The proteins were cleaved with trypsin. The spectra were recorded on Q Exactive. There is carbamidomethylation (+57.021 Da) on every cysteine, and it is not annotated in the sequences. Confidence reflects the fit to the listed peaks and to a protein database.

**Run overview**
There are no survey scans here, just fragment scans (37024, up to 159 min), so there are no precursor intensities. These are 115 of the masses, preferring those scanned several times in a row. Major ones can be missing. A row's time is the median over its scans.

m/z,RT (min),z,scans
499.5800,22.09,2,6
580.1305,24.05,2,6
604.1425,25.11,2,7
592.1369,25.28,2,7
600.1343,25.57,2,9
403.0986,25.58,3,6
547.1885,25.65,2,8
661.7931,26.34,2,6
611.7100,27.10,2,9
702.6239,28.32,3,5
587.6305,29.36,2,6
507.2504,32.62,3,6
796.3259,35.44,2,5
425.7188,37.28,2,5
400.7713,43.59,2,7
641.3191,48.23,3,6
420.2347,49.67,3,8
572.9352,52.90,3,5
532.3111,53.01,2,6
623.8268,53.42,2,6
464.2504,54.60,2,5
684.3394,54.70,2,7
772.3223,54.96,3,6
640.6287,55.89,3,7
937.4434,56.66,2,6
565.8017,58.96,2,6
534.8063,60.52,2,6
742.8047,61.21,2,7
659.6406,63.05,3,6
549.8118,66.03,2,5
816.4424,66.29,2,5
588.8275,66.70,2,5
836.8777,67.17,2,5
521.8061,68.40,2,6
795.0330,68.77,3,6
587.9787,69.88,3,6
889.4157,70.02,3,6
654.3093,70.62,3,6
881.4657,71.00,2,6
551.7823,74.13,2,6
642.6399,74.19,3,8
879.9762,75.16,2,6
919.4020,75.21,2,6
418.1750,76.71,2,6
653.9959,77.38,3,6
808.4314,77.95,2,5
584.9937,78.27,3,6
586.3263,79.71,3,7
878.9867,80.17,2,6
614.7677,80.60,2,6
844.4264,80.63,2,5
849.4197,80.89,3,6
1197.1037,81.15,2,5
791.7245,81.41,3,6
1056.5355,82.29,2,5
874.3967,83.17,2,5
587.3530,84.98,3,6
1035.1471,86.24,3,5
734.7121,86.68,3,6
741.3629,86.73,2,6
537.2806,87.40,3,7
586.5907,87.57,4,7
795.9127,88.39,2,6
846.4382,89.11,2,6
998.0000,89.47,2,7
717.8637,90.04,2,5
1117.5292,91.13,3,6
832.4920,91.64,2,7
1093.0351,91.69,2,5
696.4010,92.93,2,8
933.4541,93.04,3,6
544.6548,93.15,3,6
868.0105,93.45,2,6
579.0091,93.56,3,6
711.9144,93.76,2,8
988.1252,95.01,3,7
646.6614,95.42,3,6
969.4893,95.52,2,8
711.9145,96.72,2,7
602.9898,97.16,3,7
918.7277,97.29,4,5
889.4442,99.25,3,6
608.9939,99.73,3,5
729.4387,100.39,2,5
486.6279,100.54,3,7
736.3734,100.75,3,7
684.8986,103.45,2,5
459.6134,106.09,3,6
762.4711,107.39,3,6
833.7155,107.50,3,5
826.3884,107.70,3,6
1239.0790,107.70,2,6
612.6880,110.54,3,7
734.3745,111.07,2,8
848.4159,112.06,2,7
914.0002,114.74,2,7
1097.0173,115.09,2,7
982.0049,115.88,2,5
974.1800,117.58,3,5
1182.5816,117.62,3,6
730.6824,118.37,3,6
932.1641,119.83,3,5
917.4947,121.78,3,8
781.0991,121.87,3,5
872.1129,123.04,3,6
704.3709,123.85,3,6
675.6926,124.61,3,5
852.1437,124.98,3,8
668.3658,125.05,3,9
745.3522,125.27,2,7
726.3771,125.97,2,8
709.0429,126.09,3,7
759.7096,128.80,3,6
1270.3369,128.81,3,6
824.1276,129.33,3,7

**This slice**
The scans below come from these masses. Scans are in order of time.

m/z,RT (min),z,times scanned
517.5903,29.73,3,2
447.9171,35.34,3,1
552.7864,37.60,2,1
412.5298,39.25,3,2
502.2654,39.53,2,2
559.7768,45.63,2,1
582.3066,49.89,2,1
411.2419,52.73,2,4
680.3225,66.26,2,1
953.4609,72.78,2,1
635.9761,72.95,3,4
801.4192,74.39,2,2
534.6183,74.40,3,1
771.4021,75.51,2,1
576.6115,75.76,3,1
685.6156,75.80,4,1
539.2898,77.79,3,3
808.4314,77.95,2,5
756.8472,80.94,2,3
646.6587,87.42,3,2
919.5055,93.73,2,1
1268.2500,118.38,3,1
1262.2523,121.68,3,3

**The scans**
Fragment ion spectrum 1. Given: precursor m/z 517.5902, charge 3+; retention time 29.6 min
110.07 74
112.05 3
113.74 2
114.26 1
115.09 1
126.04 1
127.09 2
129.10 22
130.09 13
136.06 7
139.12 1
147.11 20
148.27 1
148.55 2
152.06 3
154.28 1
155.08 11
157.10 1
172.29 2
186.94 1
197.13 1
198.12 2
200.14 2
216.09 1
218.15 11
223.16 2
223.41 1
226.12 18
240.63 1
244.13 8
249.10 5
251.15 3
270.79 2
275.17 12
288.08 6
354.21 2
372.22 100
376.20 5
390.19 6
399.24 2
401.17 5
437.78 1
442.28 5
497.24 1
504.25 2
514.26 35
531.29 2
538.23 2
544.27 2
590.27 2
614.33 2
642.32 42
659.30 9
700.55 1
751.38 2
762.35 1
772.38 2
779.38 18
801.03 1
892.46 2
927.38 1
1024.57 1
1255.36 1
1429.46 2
Matched peaks:
| m/z | ion |
|---|---|
| 147.11 | y1 +K |
| 218.15 | y2 +A |
| 275.17 | y3 +G |
| 372.22 | y4 +P |
| 244.13 | y5^2 +D |
| 544.27 | y6 +G |
| 659.30 | y7 +N(deam) |
| 772.38 | y8 +L |
| 399.24 | b3 +RLE |
| 514.26 | b4 +D |
| 642.32 | b5 +Q |
| 779.38 | b6 +H |
| 390.19 | b6^2 |
| 892.46 | b7 +L |
| 504.25 | b8^2 +N(deam) |
| 590.27 | b10^2 +GD |
| 129.10 | y1-H2O |
| 130.09 | y1-NH3 |
| 200.14 | y2-H2O |
| 354.21 | y4-H2O |
| 127.09 | b2-NH3^2 |
| 497.24 | b4-NH3 |
| 762.35 | b6-NH3 |
| 614.33 | a5 |
| 751.38 | a6 |
| 155.08 | int. PG |
| 223.16 | int. HL-CO |
| 226.12 | int. PGA |
| 251.15 | int. HL |
| 288.08 | int. N(deam)GD |
| 401.17 | int. LN(deam)GD |
| 110.07 | imm. H |
Hits:
- RLEDQHLN(deam)GDPGAK [very strong, 99%]

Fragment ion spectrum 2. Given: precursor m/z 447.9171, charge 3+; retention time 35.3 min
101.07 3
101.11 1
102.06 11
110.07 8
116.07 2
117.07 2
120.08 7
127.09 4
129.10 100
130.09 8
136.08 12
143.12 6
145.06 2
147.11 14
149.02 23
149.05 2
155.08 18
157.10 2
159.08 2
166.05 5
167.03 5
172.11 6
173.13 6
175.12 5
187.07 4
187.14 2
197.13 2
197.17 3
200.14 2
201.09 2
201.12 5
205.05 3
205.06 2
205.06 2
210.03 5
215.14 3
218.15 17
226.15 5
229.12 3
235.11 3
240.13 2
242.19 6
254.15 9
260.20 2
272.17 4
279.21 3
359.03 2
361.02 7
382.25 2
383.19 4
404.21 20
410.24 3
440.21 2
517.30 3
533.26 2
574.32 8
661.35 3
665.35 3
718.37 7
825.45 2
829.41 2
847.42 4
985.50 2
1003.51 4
Matched peaks:
| m/z | ion |
|---|---|
| 147.11 | y1 +K |
| 218.15 | y2 +A |
| 517.30 | y5 +VGE(me) |
| 574.32 | y6 +G |
| 661.35 | y7 +S |
| 718.37 | y8 +G |
| 847.42 | y9 +E |
| 1003.51 | y11 +GV |
| 242.19 | b2 +LK |
| 825.45 | b9 |
| 129.10 | y1-H2O |
| 130.09 | y1-NH3 |
| 200.14 | y2-H2O |
| 201.12 | y2-NH3 |
| 829.41 | y9-H2O |
| 985.50 | y11-H2O |
| 254.15 | int. PGV |
| 382.25 | int. KPGV |
| 383.19 | int. PGVE |
| 440.21 | int. PGVEG |
| 101.11 | imm. K |
| 102.06 | imm. E |
Hits:
- LKPGVEGSGVGE(me)AK [very weak, 35%]

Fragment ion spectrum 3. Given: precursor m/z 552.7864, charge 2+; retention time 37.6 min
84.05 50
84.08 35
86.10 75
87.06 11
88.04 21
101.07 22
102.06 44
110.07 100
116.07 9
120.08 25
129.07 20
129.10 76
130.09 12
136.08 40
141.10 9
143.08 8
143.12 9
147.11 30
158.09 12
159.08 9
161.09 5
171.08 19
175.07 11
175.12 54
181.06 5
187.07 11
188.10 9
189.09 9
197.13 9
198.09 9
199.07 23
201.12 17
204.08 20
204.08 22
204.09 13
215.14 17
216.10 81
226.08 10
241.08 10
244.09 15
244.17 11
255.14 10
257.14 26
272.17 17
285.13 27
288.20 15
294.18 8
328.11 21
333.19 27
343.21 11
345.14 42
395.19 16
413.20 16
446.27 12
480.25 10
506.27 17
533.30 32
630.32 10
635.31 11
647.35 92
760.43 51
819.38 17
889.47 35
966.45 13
Matched peaks:
| m/z | ion |
|---|---|
| 175.12 | y1 +R |
| 333.19 | y3 +SA |
| 446.27 | y4 +I |
| 533.30 | y5 +S |
| 647.35 | y6 +N |
| 760.43 | y7 +I |
| 889.47 | y8 +E |
| 216.10 | b2 +TN |
| 345.14 | b3 +E |
| 158.09 | y1-NH3 |
| 630.32 | y6-NH3 |
| 198.09 | b2-H2O |
| 199.07 | b2-NH3 |
| 328.11 | b3-NH3 |
| 188.10 | a2 |
| 84.05 | imm. E-H2O |
| 86.10 | imm. L/I |
| 87.06 | imm. N |
| 102.06 | imm. E |
Hits:
- TNEINSISAR [very strong, 99%]

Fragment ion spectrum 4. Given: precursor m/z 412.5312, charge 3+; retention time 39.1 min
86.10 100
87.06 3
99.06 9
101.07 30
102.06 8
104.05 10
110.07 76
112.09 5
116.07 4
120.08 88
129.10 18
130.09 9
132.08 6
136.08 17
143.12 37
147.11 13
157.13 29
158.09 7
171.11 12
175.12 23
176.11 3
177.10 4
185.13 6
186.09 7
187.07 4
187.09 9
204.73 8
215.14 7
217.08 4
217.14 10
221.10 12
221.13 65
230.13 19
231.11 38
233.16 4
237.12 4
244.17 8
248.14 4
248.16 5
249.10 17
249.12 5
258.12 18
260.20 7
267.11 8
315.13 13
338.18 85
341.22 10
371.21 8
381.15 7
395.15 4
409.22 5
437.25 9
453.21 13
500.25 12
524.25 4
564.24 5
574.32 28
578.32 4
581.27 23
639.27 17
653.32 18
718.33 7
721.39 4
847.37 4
Matched peaks:
| m/z | ion |
|---|---|
| 175.12 | y1 +R |
| 338.18 | y2 +Y |
| 453.21 | y3 +D |
| 581.27 | y4 +Q |
| 718.33 | y5 +H |
| 847.37 | y6 +E |
| 158.09 | y1-NH3 |
| 564.24 | y4-NH3 |
| 258.12 | b2-H2O |
| 371.21 | b3-H2O |
| 500.25 | b4-H2O |
| 101.07 | a1 |
| 248.14 | a2 |
| 249.10 | int. EH-H2O |
| 267.11 | int. EH |
| 381.15 | int. HQD |
| 86.10 | imm. L/I |
| 102.06 | imm. E |
| 110.07 | imm. H |
| 112.09 | imm. R-NH3 |
| 120.08 | imm. F |
| 136.08 | imm. Y |
Hits:
- QFLEHQDYR [very strong, 99%]

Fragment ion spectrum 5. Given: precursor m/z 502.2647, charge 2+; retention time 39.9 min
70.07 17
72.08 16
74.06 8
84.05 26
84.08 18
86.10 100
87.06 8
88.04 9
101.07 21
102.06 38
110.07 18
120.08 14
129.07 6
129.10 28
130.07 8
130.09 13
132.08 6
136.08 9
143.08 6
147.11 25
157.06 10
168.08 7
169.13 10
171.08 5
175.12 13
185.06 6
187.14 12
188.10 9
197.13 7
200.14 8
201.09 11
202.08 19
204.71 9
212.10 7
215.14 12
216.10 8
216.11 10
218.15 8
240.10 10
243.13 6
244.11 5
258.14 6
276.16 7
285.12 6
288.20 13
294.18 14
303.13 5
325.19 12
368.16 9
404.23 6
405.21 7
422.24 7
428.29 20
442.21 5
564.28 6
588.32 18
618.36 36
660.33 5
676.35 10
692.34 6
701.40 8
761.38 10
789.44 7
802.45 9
Matched peaks:
| m/z | ion |
|---|---|
| 147.11 | y1 +K |
| 294.18 | y2 +F |
| 422.24 | y3 +Q |
| 618.36 | y5 +PV |
| 129.10 | y1-H2O |
| 130.09 | y1-NH3 |
| 404.23 | y3-H2O |
| 405.21 | y3-NH3 |
| 168.08 | b2-H2O |
| 240.10 | b3-NH3 |
| 368.16 | b4-H2O |
| 564.28 | b6-H2O |
| 692.34 | b7-H2O |
| 101.07 | a1 |
| 325.19 | int. PVQ |
| 70.07 | imm. P |
| 72.08 | imm. V |
| 84.05 | imm. E-H2O |
| 84.08 | imm. K-NH3 |
| 102.06 | imm. E |
| 120.08 | imm. F |
Hits:
- QGAEPVQFK [very strong, 99%]

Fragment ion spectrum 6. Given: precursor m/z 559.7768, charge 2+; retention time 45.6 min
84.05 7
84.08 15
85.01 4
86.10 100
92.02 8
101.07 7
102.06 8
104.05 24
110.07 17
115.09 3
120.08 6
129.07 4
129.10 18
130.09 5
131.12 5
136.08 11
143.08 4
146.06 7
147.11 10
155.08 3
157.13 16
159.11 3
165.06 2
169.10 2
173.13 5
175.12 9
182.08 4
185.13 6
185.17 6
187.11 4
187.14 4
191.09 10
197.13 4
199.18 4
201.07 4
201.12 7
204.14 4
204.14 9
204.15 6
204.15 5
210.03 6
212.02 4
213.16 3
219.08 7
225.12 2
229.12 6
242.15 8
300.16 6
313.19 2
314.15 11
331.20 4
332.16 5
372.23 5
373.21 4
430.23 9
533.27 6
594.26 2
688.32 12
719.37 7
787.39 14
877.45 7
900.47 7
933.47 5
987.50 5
Matched peaks:
| m/z | ion |
|---|---|
| 147.11 | y1 +K |
| 373.21 | y3 +PE |
| 430.23 | y4 +G |
| 688.32 | y6 +EE |
| 787.39 | y7 +V |
| 900.47 | y8 +L |
| 987.50 | y9 +S |
| 219.08 | b2 +MS |
| 332.16 | b3 +L |
| 129.10 | y1-H2O |
| 130.09 | y1-NH3 |
| 201.07 | b2-H2O |
| 314.15 | b3-H2O |
| 191.09 | a2 |
| 155.08 | int. GP |
| 173.13 | int. SL-CO |
| 185.17 | int. LV-CO |
| 201.12 | int. SL |
| 213.16 | int. LV |
| 229.12 | int. VE |
| 84.05 | imm. E-H2O |
| 84.08 | imm. K-NH3 |
| 86.10 | imm. L/I |
| 102.06 | imm. E |
| 104.05 | imm. M |
Hits:
- MSLVEEGPEK [very strong, 99%]

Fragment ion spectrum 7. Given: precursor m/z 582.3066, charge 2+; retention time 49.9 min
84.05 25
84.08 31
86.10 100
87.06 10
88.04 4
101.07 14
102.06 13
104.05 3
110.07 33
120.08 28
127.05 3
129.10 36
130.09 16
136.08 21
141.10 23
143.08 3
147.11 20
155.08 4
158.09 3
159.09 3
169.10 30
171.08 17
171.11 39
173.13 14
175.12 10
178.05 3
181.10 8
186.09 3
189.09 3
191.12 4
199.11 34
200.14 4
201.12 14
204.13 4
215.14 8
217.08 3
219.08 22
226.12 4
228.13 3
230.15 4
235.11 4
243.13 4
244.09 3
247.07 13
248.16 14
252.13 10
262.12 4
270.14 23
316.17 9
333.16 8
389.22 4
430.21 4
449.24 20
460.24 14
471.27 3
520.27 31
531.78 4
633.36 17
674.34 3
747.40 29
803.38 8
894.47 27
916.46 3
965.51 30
Matched peaks:
| m/z | ion |
|---|---|
| 147.11 | y1 +K |
| 248.16 | y2 +T |
| 449.24 | y5 +GGS |
| 520.27 | y6 +A |
| 633.36 | y7 +I |
| 747.40 | y8 +N |
| 894.47 | y9 +F |
| 965.51 | y10 +A |
| 531.78 | y11^2 +P |
| 199.11 | b2 +TP |
| 270.14 | b3 +A |
| 129.10 | y1-H2O |
| 130.09 | y1-NH3 |
| 230.15 | y2-H2O |
| 181.10 | b2-H2O |
| 252.13 | b3-H2O |
| 171.11 | a2 |
| 141.10 | int. PA-CO |
| 169.10 | int. PA |
| 171.08 | int. ST-H2O |
| 186.09 | int. AGG |
| 189.09 | int. ST |
| 200.14 | int. NI-CO |
| 228.13 | int. NI |
| 262.12 | int. FN |
| 316.17 | int. PAF |
| 333.16 | int. AFN |
| 430.21 | int. PAFN |
| 84.08 | imm. K-NH3 |
| 86.10 | imm. L/I |
| 87.06 | imm. N |
| 120.08 | imm. F |
Hits:
- TPAFNIAGGSTK [very strong, 99%]

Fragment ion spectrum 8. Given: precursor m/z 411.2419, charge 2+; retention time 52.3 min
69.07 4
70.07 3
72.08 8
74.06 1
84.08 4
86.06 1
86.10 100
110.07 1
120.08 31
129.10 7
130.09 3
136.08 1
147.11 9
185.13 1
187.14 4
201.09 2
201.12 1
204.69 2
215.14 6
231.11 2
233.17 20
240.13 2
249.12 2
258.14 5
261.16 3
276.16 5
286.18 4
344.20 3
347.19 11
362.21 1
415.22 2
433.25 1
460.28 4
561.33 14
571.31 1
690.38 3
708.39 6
Matched peaks:
| m/z | ion |
|---|---|
| 147.11 | y1 +K |
| 276.16 | y2 +E |
| 347.19 | y3 +A |
| 460.28 | y4 +L |
| 561.33 | y5 +T |
| 708.39 | y6 +F |
| 261.16 | b2 +IF |
| 362.21 | b3 +T |
| 129.10 | y1-H2O |
| 130.09 | y1-NH3 |
| 258.14 | y2-H2O |
| 690.38 | y6-H2O |
| 344.20 | b3-H2O |
| 233.17 | a2 |
| 185.13 | int. LA |
| 187.14 | int. TL-CO |
| 201.09 | int. AE |
| 215.14 | int. TL |
| 231.11 | int. FT-H2O |
| 249.12 | int. FT |
| 286.18 | int. TLA |
| 415.22 | int. TLAE |
| 433.25 | int. FTLA |
| 74.06 | imm. T |
| 84.08 | imm. K-NH3 |
| 86.10 | imm. L/I |
| 120.08 | imm. F |
Hits:
- IFTLAEK [strong, 95%]

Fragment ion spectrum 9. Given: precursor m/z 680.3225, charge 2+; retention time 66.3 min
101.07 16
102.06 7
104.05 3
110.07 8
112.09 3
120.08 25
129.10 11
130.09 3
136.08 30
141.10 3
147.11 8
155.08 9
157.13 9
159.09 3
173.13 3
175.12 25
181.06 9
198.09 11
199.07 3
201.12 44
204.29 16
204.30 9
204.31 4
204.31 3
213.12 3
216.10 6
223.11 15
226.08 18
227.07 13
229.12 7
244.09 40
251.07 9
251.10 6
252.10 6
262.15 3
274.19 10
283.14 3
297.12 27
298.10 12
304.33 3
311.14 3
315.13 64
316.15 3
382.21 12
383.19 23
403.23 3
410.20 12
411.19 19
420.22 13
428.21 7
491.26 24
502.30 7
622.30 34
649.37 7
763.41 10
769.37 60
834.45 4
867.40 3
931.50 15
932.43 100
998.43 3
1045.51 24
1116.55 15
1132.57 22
Matched peaks:
| m/z | ion |
|---|---|
| 175.12 | y1 +R |
| 262.15 | y2 +S |
| 420.22 | y4 +GT |
| 491.26 | y5 +A |
| 622.30 | y6 +M |
| 769.37 | y7 +F |
| 932.43 | y8 +Y |
| 1045.51 | y9 +I |
| 1116.55 | y10 +A |
| 244.09 | b2 +QD |
| 315.13 | b3 +A |
| 428.21 | b4 +I |
| 226.08 | b2-H2O |
| 227.07 | b2-NH3 |
| 297.12 | b3-H2O |
| 298.10 | b3-NH3 |
| 410.20 | b4-H2O |
| 411.19 | b4-NH3 |
| 101.07 | a1 |
| 216.10 | a2 |
| 283.14 | int. YF-CO |
| 311.14 | int. YF |
| 104.05 | imm. M |
| 112.09 | imm. R-NH3 |
| 120.08 | imm. F |
| 136.08 | imm. Y |
Hits:
- QDAIYFMAGTSR [very strong, 99%]

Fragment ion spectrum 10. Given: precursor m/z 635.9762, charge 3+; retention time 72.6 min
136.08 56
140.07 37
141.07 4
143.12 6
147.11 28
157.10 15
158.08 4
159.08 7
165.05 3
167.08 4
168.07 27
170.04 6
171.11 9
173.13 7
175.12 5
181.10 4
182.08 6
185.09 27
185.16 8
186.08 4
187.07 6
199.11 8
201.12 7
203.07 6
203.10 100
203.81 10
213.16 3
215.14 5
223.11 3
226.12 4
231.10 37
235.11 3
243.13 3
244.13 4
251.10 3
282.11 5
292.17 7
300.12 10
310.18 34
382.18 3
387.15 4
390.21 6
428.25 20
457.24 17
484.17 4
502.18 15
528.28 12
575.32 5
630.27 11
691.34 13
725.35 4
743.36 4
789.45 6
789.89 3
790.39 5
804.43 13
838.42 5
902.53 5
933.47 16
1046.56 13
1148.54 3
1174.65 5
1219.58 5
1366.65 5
Matched peaks:
| m/z | ion |
|---|---|
| 147.11 | y1 +K |
| 310.18 | y2 +Y |
| 457.24 | y3 +F |
| 528.28 | y4 +A |
| 691.34 | y5 +Y |
| 804.43 | y6 +L |
| 933.47 | y7 +E |
| 1046.56 | y8 +L |
| 1174.65 | y9 +K |
| 789.89 | y13^2 |
| 838.42 | y14^2 +P |
| 231.10 | b2 +TE |
| 725.35 | b13^2 |
| 292.17 | y2-H2O |
| 203.10 | a2 |
| 157.10 | int. PS-CO |
| 167.08 | int. PS-H2O |
| 185.09 | int. PS |
| 203.07 | int. SD |
| 215.14 | int. LE-CO |
| 235.11 | int. YA |
| 243.13 | int. LE |
| 244.13 | int. DK |
| 282.11 | int. PSD-H2O |
| 300.12 | int. PSD |
| 382.18 | int. YAF |
| 387.15 | int. PSDS |
| 502.18 | int. PSDSD |
| 630.27 | int. PSDSDK |
| 136.08 | imm. Y |
| 790.39 | y13^2 isotope |
Hits:
- TEPSDSDKLELYAFYK [very strong, 99%]

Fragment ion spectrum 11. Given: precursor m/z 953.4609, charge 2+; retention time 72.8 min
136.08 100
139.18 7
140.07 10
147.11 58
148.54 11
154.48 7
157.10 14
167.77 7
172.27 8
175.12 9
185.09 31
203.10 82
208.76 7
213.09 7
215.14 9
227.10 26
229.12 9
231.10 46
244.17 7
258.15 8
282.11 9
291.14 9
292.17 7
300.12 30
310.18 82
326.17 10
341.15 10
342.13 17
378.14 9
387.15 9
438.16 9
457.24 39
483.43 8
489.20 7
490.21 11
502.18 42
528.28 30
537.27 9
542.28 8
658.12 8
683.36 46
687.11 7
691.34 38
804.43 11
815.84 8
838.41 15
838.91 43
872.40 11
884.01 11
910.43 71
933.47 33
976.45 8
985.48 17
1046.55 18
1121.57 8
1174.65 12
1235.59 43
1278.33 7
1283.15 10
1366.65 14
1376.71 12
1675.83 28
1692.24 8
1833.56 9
Same neutral mass as scan 10, in a different charge state and at about the same time. The peaks in common include that scan's y3, y4, y5, y6, y7, y8, y9 and y14^2.
Matched peaks:
| m/z | ion |
|---|---|
| 147.11 | y1 +K |
| 310.18 | y2 +Y |
| 457.24 | y3 +F |
| 528.28 | y4 +A |
| 691.34 | y5 +Y |
| 804.43 | y6 +L |
| 933.47 | y7 +E |
| 1046.55 | y8 +L |
| 1174.65 | y9 +K |
| 1376.71 | y11 +SD |
| 1675.83 | y14 +PSD |
| 838.41 | y14^2 |
| 231.10 | b2 +TE |
| 292.17 | y2-H2O |
| 213.09 | b2-H2O |
| 203.10 | a2 |
| 157.10 | int. PS-CO |
| 185.09 | int. PS |
| 227.10 | int. EP |
| 282.11 | int. PSD-H2O |
| 300.12 | int. PSD |
| 387.15 | int. PSDS |
| 502.18 | int. PSDSD |
| 136.08 | imm. Y |
Hits:
- TEPSDSDKLELYAFYK [very strong, 99%]

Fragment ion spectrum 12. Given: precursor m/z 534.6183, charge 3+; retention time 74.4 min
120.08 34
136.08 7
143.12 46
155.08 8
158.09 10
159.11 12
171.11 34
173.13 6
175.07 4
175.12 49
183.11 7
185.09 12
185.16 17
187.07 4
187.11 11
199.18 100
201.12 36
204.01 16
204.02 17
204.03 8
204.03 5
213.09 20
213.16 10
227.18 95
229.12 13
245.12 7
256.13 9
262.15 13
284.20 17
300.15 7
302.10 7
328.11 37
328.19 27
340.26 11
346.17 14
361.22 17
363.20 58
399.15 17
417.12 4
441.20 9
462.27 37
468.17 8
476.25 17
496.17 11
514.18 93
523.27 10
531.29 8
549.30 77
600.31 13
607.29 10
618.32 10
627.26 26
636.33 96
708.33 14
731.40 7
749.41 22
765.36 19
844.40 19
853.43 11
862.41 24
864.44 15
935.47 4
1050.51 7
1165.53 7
Matched peaks:
| m/z | ion |
|---|---|
| 175.12 | y1 +R |
| 262.15 | y2 +S |
| 363.20 | y3 +T |
| 462.27 | y4 +V |
| 549.30 | y5 +S |
| 636.33 | y6 +S |
| 749.41 | y7 +L |
| 864.44 | y8 +D |
| 935.47 | y9 +A |
| 1050.51 | y10 +D |
| 1165.53 | y11 +D |
| 227.18 | b2 +IL |
| 340.26 | b3 +L |
| 853.43 | b8 |
| 158.09 | y1-NH3 |
| 245.12 | y2-NH3 |
| 346.17 | y3-NH3 |
| 531.29 | y5-H2O |
| 618.32 | y6-H2O |
| 731.40 | y7-H2O |
| 199.18 | a2 |
| 159.11 | int. SV-CO |
| 173.13 | int. LS-CO |
| 175.07 | int. SS |
| 183.11 | int. LS-H2O |
| 185.09 | int. PD-CO |
| 187.07 | int. DA |
| 187.11 | int. SV |
| 201.12 | int. LS |
| 213.09 | int. PD |
| 229.12 | int. DL |
| 300.15 | int. ADL |
| 302.10 | int. DDA |
| 328.11 | int. PDD |
| 399.15 | int. PDDA |
| 417.12 | int. DDAD |
| 441.20 | int. LPDD |
| 514.18 | int. PDDAD |
| 627.26 | int. PDDADL |
Hits:
- ILLPDDADLSSVTSR [very strong, 99%]
Likely co-fragmented peptide: AVLVDLEPGTMDSVR, 3+, precursor 534.61. Ions: b2 171.11, b3 284.20, y3 361.22, y4 476.25, y5 607.29, y6 708.33, y7 765.36, y8 862.41

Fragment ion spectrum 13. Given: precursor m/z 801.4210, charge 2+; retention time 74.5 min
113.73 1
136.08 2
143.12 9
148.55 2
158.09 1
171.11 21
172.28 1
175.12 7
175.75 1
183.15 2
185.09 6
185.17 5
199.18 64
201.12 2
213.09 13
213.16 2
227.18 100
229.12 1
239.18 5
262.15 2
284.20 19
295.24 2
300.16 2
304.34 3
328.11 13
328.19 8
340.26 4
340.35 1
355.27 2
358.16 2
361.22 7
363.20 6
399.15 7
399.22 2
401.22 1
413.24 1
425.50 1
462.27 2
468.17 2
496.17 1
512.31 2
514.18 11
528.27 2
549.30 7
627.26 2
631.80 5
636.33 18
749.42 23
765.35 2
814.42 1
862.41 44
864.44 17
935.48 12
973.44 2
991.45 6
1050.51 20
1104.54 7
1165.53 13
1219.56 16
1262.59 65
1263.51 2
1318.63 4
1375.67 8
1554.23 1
The same neutral mass as scan 12, at another charge and at about the same time. Recurring here: scan 12's y4, y5, y6, y7, y8, y9, y10 and y11.
Matched peaks:
| m/z | ion |
|---|---|
| 175.12 | y1 +R |
| 262.15 | y2 +S |
| 363.20 | y3 +T |
| 462.27 | y4 +V |
| 549.30 | y5 +S |
| 636.33 | y6 +S |
| 749.42 | y7 +L |
| 864.44 | y8 +D |
| 935.48 | y9 +A |
| 1050.51 | y10 +D |
| 1165.53 | y11 +D |
| 1262.59 | y12 +P |
| 631.80 | y12^2 |
| 1375.67 | y13 +L |
| 227.18 | b2 +IL |
| 340.26 | b3 +L |
| 158.09 | y1-NH3 |
| 199.18 | a2 |
| 185.09 | int. PD-CO |
| 201.12 | int. LS |
| 213.09 | int. PD |
| 229.12 | int. DL |
| 300.16 | int. ADL |
| 328.11 | int. PDD |
| 399.15 | int. PDDA |
| 514.18 | int. PDDAD |
| 627.26 | int. PDDADL |
Hits:
- ILLPDDADLSSVTSR [very strong, 99%]
Likely co-fragmented peptide: AVLVDLEPGTMDSVR, 2+, precursor 801.41. Ions: b2 171.11, b3 284.20, y3 361.22, y7 765.35, y8 862.41, y9 991.45, y10 1104.54, y11 1219.56, y12 1318.63

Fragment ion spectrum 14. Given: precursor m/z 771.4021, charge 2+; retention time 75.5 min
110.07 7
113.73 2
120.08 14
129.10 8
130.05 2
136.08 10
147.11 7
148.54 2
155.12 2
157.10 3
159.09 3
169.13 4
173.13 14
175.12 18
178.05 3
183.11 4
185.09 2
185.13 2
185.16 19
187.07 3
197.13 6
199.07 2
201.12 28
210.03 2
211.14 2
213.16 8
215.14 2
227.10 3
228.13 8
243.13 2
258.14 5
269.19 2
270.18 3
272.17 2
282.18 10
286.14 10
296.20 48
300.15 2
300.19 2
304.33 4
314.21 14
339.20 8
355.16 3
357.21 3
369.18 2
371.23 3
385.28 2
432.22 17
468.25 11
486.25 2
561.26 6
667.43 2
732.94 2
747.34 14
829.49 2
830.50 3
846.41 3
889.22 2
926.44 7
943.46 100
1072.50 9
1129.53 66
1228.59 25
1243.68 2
Matched peaks:
| m/z | ion |
|---|---|
| 175.12 | y1 +R |
| 432.22 | y4 +GAE |
| 561.26 | y5 +E |
| 747.34 | y6 +W |
| 846.41 | y7 +V |
| 943.46 | y8 +P |
| 1072.50 | y9 +E |
| 1129.53 | y10 +G |
| 1228.59 | y11 +V |
| 201.12 | b2 +LS |
| 314.21 | b3 +I |
| 926.44 | y8-NH3 |
| 183.11 | b2-H2O |
| 296.20 | b3-H2O |
| 173.13 | a2 |
| 129.10 | int. VG-CO |
| 157.10 | int. VG |
| 169.13 | int. PV-CO |
| 185.16 | int. IV-CO |
| 187.07 | int. GE |
| 197.13 | int. PV |
| 213.16 | int. IV |
| 227.10 | int. EP |
| 270.18 | int. IVG |
| 282.18 | int. SIV-H2O |
| 286.14 | int. VGE |
| 300.19 | int. SIV |
| 357.21 | int. SIVG |
| 159.09 | imm. W |
Hits:
- LSIVGEPVWEGAER [very strong, 99%]

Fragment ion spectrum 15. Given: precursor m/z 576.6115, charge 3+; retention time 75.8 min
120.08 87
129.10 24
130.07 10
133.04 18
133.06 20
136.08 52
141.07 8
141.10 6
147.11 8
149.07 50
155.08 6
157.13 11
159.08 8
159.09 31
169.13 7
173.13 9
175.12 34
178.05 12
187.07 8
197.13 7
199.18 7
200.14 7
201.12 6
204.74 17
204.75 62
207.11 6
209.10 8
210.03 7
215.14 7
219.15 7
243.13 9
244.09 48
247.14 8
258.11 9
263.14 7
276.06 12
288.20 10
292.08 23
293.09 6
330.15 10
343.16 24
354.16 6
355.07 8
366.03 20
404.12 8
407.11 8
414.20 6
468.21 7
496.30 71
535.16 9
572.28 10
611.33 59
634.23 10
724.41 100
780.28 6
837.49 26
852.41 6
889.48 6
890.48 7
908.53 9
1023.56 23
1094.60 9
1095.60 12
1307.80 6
Matched peaks:
| m/z | ion |
|---|---|
| 175.12 | y1 +R |
| 288.20 | y2 +L |
| 496.30 | y4 +AH |
| 611.33 | y5 +D |
| 724.41 | y6 +L |
| 837.49 | y7 +I |
| 908.53 | y8 +A |
| 1023.56 | y9 +D |
| 1094.60 | y10 +A |
| 292.08 | b2 +MC |
| 407.11 | b3 +D |
| 535.16 | b4 +Q |
| 634.23 | b5 +V |
| 258.11 | int. ADA |
| 343.16 | int. DQV |
| 404.12 | int. CDQ |
| 414.20 | int. DQVA |
| 133.04 | imm. C(cam) |
Hits:
- MCDQVADAILDAHLR [very strong, 99%]

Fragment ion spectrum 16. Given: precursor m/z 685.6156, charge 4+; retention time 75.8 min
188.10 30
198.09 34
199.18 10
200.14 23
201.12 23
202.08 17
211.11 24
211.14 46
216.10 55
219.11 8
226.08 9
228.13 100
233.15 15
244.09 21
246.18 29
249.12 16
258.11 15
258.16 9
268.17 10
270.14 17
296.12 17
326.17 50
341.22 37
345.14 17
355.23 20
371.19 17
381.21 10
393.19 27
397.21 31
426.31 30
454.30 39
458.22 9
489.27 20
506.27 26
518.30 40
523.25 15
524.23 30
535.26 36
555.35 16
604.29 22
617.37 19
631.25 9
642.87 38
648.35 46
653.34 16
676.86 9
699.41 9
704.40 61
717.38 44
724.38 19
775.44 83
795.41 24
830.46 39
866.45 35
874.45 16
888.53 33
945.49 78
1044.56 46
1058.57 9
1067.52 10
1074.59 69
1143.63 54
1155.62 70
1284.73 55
Matched peaks:
| m/z | ion |
|---|---|
| 518.30 | y4 |
| 617.37 | y5 +V |
| 704.40 | y6 +S |
| 775.44 | y7 +A |
| 888.53 | y8 +I |
| 1074.59 | y10 +GE |
| 1284.73 | y12 +PI |
| 642.87 | y12^2 |
| 699.41 | y13^2 +L |
| 535.26 | b6 |
| 648.35 | b7 +I |
| 795.41 | b8 +F |
| 866.45 | b9 +A |
| 1067.52 | b11 +SN |
| 268.17 | int. PIG |
| 371.19 | int. GEIA |
| 393.19 | int. APSH |
| 397.21 | int. PIGE |
| 506.27 | int. PSHAI |
| 653.34 | int. PSHAIF |
Hits:
- AAPSHAIFASNTSSLPIGEIASVTNRK [very strong, 99%]

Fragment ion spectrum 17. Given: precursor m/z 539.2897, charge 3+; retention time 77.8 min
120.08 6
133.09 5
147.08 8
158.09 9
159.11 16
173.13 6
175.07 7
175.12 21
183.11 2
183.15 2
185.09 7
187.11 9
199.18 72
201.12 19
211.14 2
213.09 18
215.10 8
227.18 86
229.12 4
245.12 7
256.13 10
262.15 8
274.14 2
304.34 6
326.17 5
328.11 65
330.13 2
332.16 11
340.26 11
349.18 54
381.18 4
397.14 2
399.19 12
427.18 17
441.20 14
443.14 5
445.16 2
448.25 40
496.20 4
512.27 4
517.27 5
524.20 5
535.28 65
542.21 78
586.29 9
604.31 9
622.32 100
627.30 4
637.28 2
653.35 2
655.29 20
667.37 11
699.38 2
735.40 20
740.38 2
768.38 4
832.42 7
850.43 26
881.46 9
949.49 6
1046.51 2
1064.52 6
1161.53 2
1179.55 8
Matched peaks: none made
Hits: unassigned

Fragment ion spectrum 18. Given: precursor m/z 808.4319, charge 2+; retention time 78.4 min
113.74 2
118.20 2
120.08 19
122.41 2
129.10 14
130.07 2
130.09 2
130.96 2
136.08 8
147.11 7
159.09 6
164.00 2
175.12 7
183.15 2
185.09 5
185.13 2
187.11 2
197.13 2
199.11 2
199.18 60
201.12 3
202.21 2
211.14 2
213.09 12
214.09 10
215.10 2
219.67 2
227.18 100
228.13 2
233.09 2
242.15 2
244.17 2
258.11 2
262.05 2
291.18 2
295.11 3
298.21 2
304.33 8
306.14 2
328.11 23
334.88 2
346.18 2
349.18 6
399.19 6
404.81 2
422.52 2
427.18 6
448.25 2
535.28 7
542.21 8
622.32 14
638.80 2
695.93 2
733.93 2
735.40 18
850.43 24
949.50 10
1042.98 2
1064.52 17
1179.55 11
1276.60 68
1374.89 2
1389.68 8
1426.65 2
Matched peaks: none made
Hits: no confident match

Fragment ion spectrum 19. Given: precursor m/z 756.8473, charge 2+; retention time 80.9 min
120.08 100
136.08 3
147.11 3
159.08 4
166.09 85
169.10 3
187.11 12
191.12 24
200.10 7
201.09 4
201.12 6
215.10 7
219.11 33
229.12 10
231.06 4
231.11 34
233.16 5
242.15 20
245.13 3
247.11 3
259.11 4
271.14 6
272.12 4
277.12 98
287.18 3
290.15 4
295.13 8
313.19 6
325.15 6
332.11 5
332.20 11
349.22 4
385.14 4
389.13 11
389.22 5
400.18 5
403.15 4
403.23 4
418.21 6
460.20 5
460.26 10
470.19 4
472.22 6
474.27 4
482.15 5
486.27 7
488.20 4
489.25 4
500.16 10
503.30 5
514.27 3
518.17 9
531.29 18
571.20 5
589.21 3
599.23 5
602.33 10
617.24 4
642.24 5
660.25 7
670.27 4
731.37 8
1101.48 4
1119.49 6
Matched peaks:
| m/z | ion |
|---|---|
| 166.09 | y1 +F |
| 295.13 | y2 +E |
| 219.11 | b2 +AF |
| 332.20 | b3 +I |
| 460.26 | b4 +Q |
| 531.29 | b5 +A |
| 602.33 | b6 +A |
| 731.37 | b7 +E |
| 1119.49 | b11 |
| 277.12 | y2-H2O |
| 514.27 | b5-NH3 |
| 1101.48 | b11-H2O |
| 191.12 | a2 |
| 503.30 | a5 |
| 159.08 | int. GT |
| 187.11 | int. DV-CO |
| 200.10 | int. QA |
| 201.09 | int. AE |
| 201.12 | int. VE-CO |
| 215.10 | int. DV |
| 229.12 | int. VE |
| 231.06 | int. DD |
| 242.15 | int. IQ |
| 271.14 | int. QAA |
| 272.12 | int. AAE |
| 313.19 | int. IQA |
| 332.11 | int. TDD |
| 389.13 | int. GTDD |
| 389.22 | int. FIQ |
| 400.18 | int. QAAE |
| 403.15 | int. EGTD |
| 120.08 | imm. F |
Hits:
- AFIQAAEGTDDVEF [very strong, 99%]

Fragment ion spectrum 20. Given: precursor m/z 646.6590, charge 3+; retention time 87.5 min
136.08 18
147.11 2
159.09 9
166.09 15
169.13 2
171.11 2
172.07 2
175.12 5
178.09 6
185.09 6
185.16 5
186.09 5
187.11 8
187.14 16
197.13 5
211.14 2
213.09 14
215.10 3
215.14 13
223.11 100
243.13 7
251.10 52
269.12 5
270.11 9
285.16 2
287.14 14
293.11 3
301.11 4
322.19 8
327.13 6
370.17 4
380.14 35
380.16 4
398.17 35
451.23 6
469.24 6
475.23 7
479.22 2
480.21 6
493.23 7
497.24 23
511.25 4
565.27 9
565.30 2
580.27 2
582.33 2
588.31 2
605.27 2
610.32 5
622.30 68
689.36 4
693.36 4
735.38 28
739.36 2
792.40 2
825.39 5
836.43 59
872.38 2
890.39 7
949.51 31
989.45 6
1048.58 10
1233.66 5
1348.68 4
Matched peaks:
| m/z | ion |
|---|---|
| 166.09 | y1 +F |
| 322.19 | y2 +R |
| 451.23 | y3 +E |
| 565.27 | y4 +N |
| 622.30 | y5 +G |
| 735.38 | y6 +I |
| 836.43 | y7 +T |
| 949.51 | y8 +I |
| 1048.58 | y9 +V |
| 1233.66 | y11 +GQ |
| 1348.68 | y12 +D |
| 251.10 | b2 +SY |
| 380.14 | b3 +E |
| 493.23 | b4 +L |
| 890.39 | b8 |
| 989.45 | b9 +V |
| 605.27 | y5-NH3 |
| 872.38 | b8-H2O |
| 223.11 | a2 |
| 171.11 | int. IG |
| 172.07 | int. GN |
| 185.09 | int. PD-CO |
| 186.09 | int. GQ |
| 187.14 | int. IT-CO |
| 197.13 | int. IT-H2O |
| 211.14 | int. LP |
| 213.09 | int. PD |
| 215.14 | int. IT |
| 243.13 | int. EL |
| 270.11 | int. PDG |
| 285.16 | int. GQV |
| 293.11 | int. YE |
| 301.11 | int. DGQ |
| 398.17 | int. PDGQ |
| 497.24 | int. PDGQV |
| 610.32 | int. PDGQVI |
| 136.08 | imm. Y |
Hits:
- SYELPDGQVITIGNERF [very strong, 99%]

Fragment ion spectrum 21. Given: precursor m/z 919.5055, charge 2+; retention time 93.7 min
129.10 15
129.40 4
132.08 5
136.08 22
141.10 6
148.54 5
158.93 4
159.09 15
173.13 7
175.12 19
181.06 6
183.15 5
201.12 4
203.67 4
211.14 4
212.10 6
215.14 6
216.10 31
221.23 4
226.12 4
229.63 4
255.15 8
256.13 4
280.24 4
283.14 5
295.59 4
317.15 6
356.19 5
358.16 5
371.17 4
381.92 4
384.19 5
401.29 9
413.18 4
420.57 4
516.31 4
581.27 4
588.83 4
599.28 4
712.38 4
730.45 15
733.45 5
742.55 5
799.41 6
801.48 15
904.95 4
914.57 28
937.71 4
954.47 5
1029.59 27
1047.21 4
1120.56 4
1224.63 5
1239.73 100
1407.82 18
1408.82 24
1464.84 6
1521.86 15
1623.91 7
Matched peaks:
| m/z | ion |
|---|---|
| 175.12 | y1 +R |
| 401.29 | y3 +IL |
| 516.31 | y4 +D |
| 730.45 | y6 +TI |
| 801.48 | y7 +A |
| 914.57 | y8 +L |
| 1029.59 | y9 +D |
| 1239.73 | y11 +PI |
| 1407.82 | y13 +PA |
| 1464.84 | y14 +G |
| 1521.86 | y15 +G |
| 216.10 | b2 +SQ |
| 317.15 | b3 +T |
| 599.28 | b7 |
| 413.18 | b5-H2O |
| 581.27 | b7-H2O |
| 183.15 | int. PI-CO |
| 211.14 | int. PI |
| 212.10 | int. GGP |
| 215.14 | int. TI |
| 226.12 | int. GPA |
| 283.14 | int. GGPA |
| 1408.82 | y13 isotope |
Hits:
- SQTGGPAPIDLATIDILR [very strong, 99%]

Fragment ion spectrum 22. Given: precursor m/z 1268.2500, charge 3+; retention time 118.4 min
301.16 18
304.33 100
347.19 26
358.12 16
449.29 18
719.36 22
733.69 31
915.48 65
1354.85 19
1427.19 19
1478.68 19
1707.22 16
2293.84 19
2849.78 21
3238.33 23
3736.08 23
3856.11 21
Matched peaks:
| m/z | ion |
|---|---|
| 347.19 | y3 +AEK |
| 719.36 | y7 |
| 915.48 | y9 +PV |
| 1478.68 | y14 |
Hits:
- FVIDLDDFQMWLNNTQNEVASEEM(ox)PVSLGDAEK via the M+2 peak [weak, 50%]

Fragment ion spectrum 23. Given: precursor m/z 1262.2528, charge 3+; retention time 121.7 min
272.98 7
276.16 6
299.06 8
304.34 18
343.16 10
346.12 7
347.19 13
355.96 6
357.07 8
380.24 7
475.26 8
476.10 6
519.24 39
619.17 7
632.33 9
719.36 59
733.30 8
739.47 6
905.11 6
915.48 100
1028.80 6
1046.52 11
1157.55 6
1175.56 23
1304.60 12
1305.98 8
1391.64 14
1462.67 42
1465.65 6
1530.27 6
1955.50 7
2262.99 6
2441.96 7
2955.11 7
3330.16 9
Matched peaks:
| m/z | ion |
|---|---|
| 276.16 | y2 +EK |
| 347.19 | y3 +A |
| 519.24 | y5 +GD |
| 632.33 | y6 +L |
| 719.36 | y7 +S |
| 915.48 | y9 +PV |
| 1046.52 | y10 +M |
| 1175.56 | y11 +E |
| 1304.60 | y12 +E |
| 1391.64 | y13 +S |
| 1462.67 | y14 +A |
| 475.26 | b4 |
| 1157.55 | y11-H2O |
| 343.16 | int. NEV |
| 346.12 | int. SEE |
Hits:
- FVIDLDDFQMWLNNTQNEVASEEMPVSLGDAEK [strong, 90%]

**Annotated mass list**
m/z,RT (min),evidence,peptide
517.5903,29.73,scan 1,RLEDQHLN(deam)GDPGAK
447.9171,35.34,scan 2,LKPGVEGSGVGE(me)AK (only a guess)
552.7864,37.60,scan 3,TNEINSISAR
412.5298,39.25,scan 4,QFLEHQDYR
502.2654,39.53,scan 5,QGAEPVQFK
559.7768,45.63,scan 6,MSLVEEGPEK
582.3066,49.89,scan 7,TPAFNIAGGSTK
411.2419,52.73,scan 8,IFTLAEK
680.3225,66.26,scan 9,QDAIYFMAGTSR
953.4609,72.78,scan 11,TEPSDSDKLELYAFYK
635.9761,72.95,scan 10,TEPSDSDKLELYAFYK
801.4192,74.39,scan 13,ILLPDDADLSSVTSR
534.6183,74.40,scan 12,ILLPDDADLSSVTSR
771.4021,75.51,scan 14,LSIVGEPVWEGAER
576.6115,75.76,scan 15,MCDQVADAILDAHLR
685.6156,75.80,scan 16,AAPSHAIFASNTSSLPIGEIASVTNRK
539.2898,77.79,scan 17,unlabelled
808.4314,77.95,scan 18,unlabelled
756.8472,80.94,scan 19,AFIQAAEGTDDVEF
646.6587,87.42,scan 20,SYELPDGQVITIGNERF
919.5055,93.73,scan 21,SQTGGPAPIDLATIDILR
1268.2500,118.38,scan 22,FVIDLDDFQMWLNNTQNEVASEEM(ox)PVSLGDAEK via the M+2 peak (only a guess)
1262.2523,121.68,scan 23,FVIDLDDFQMWLNNTQNEVASEEMPVSLGDAEK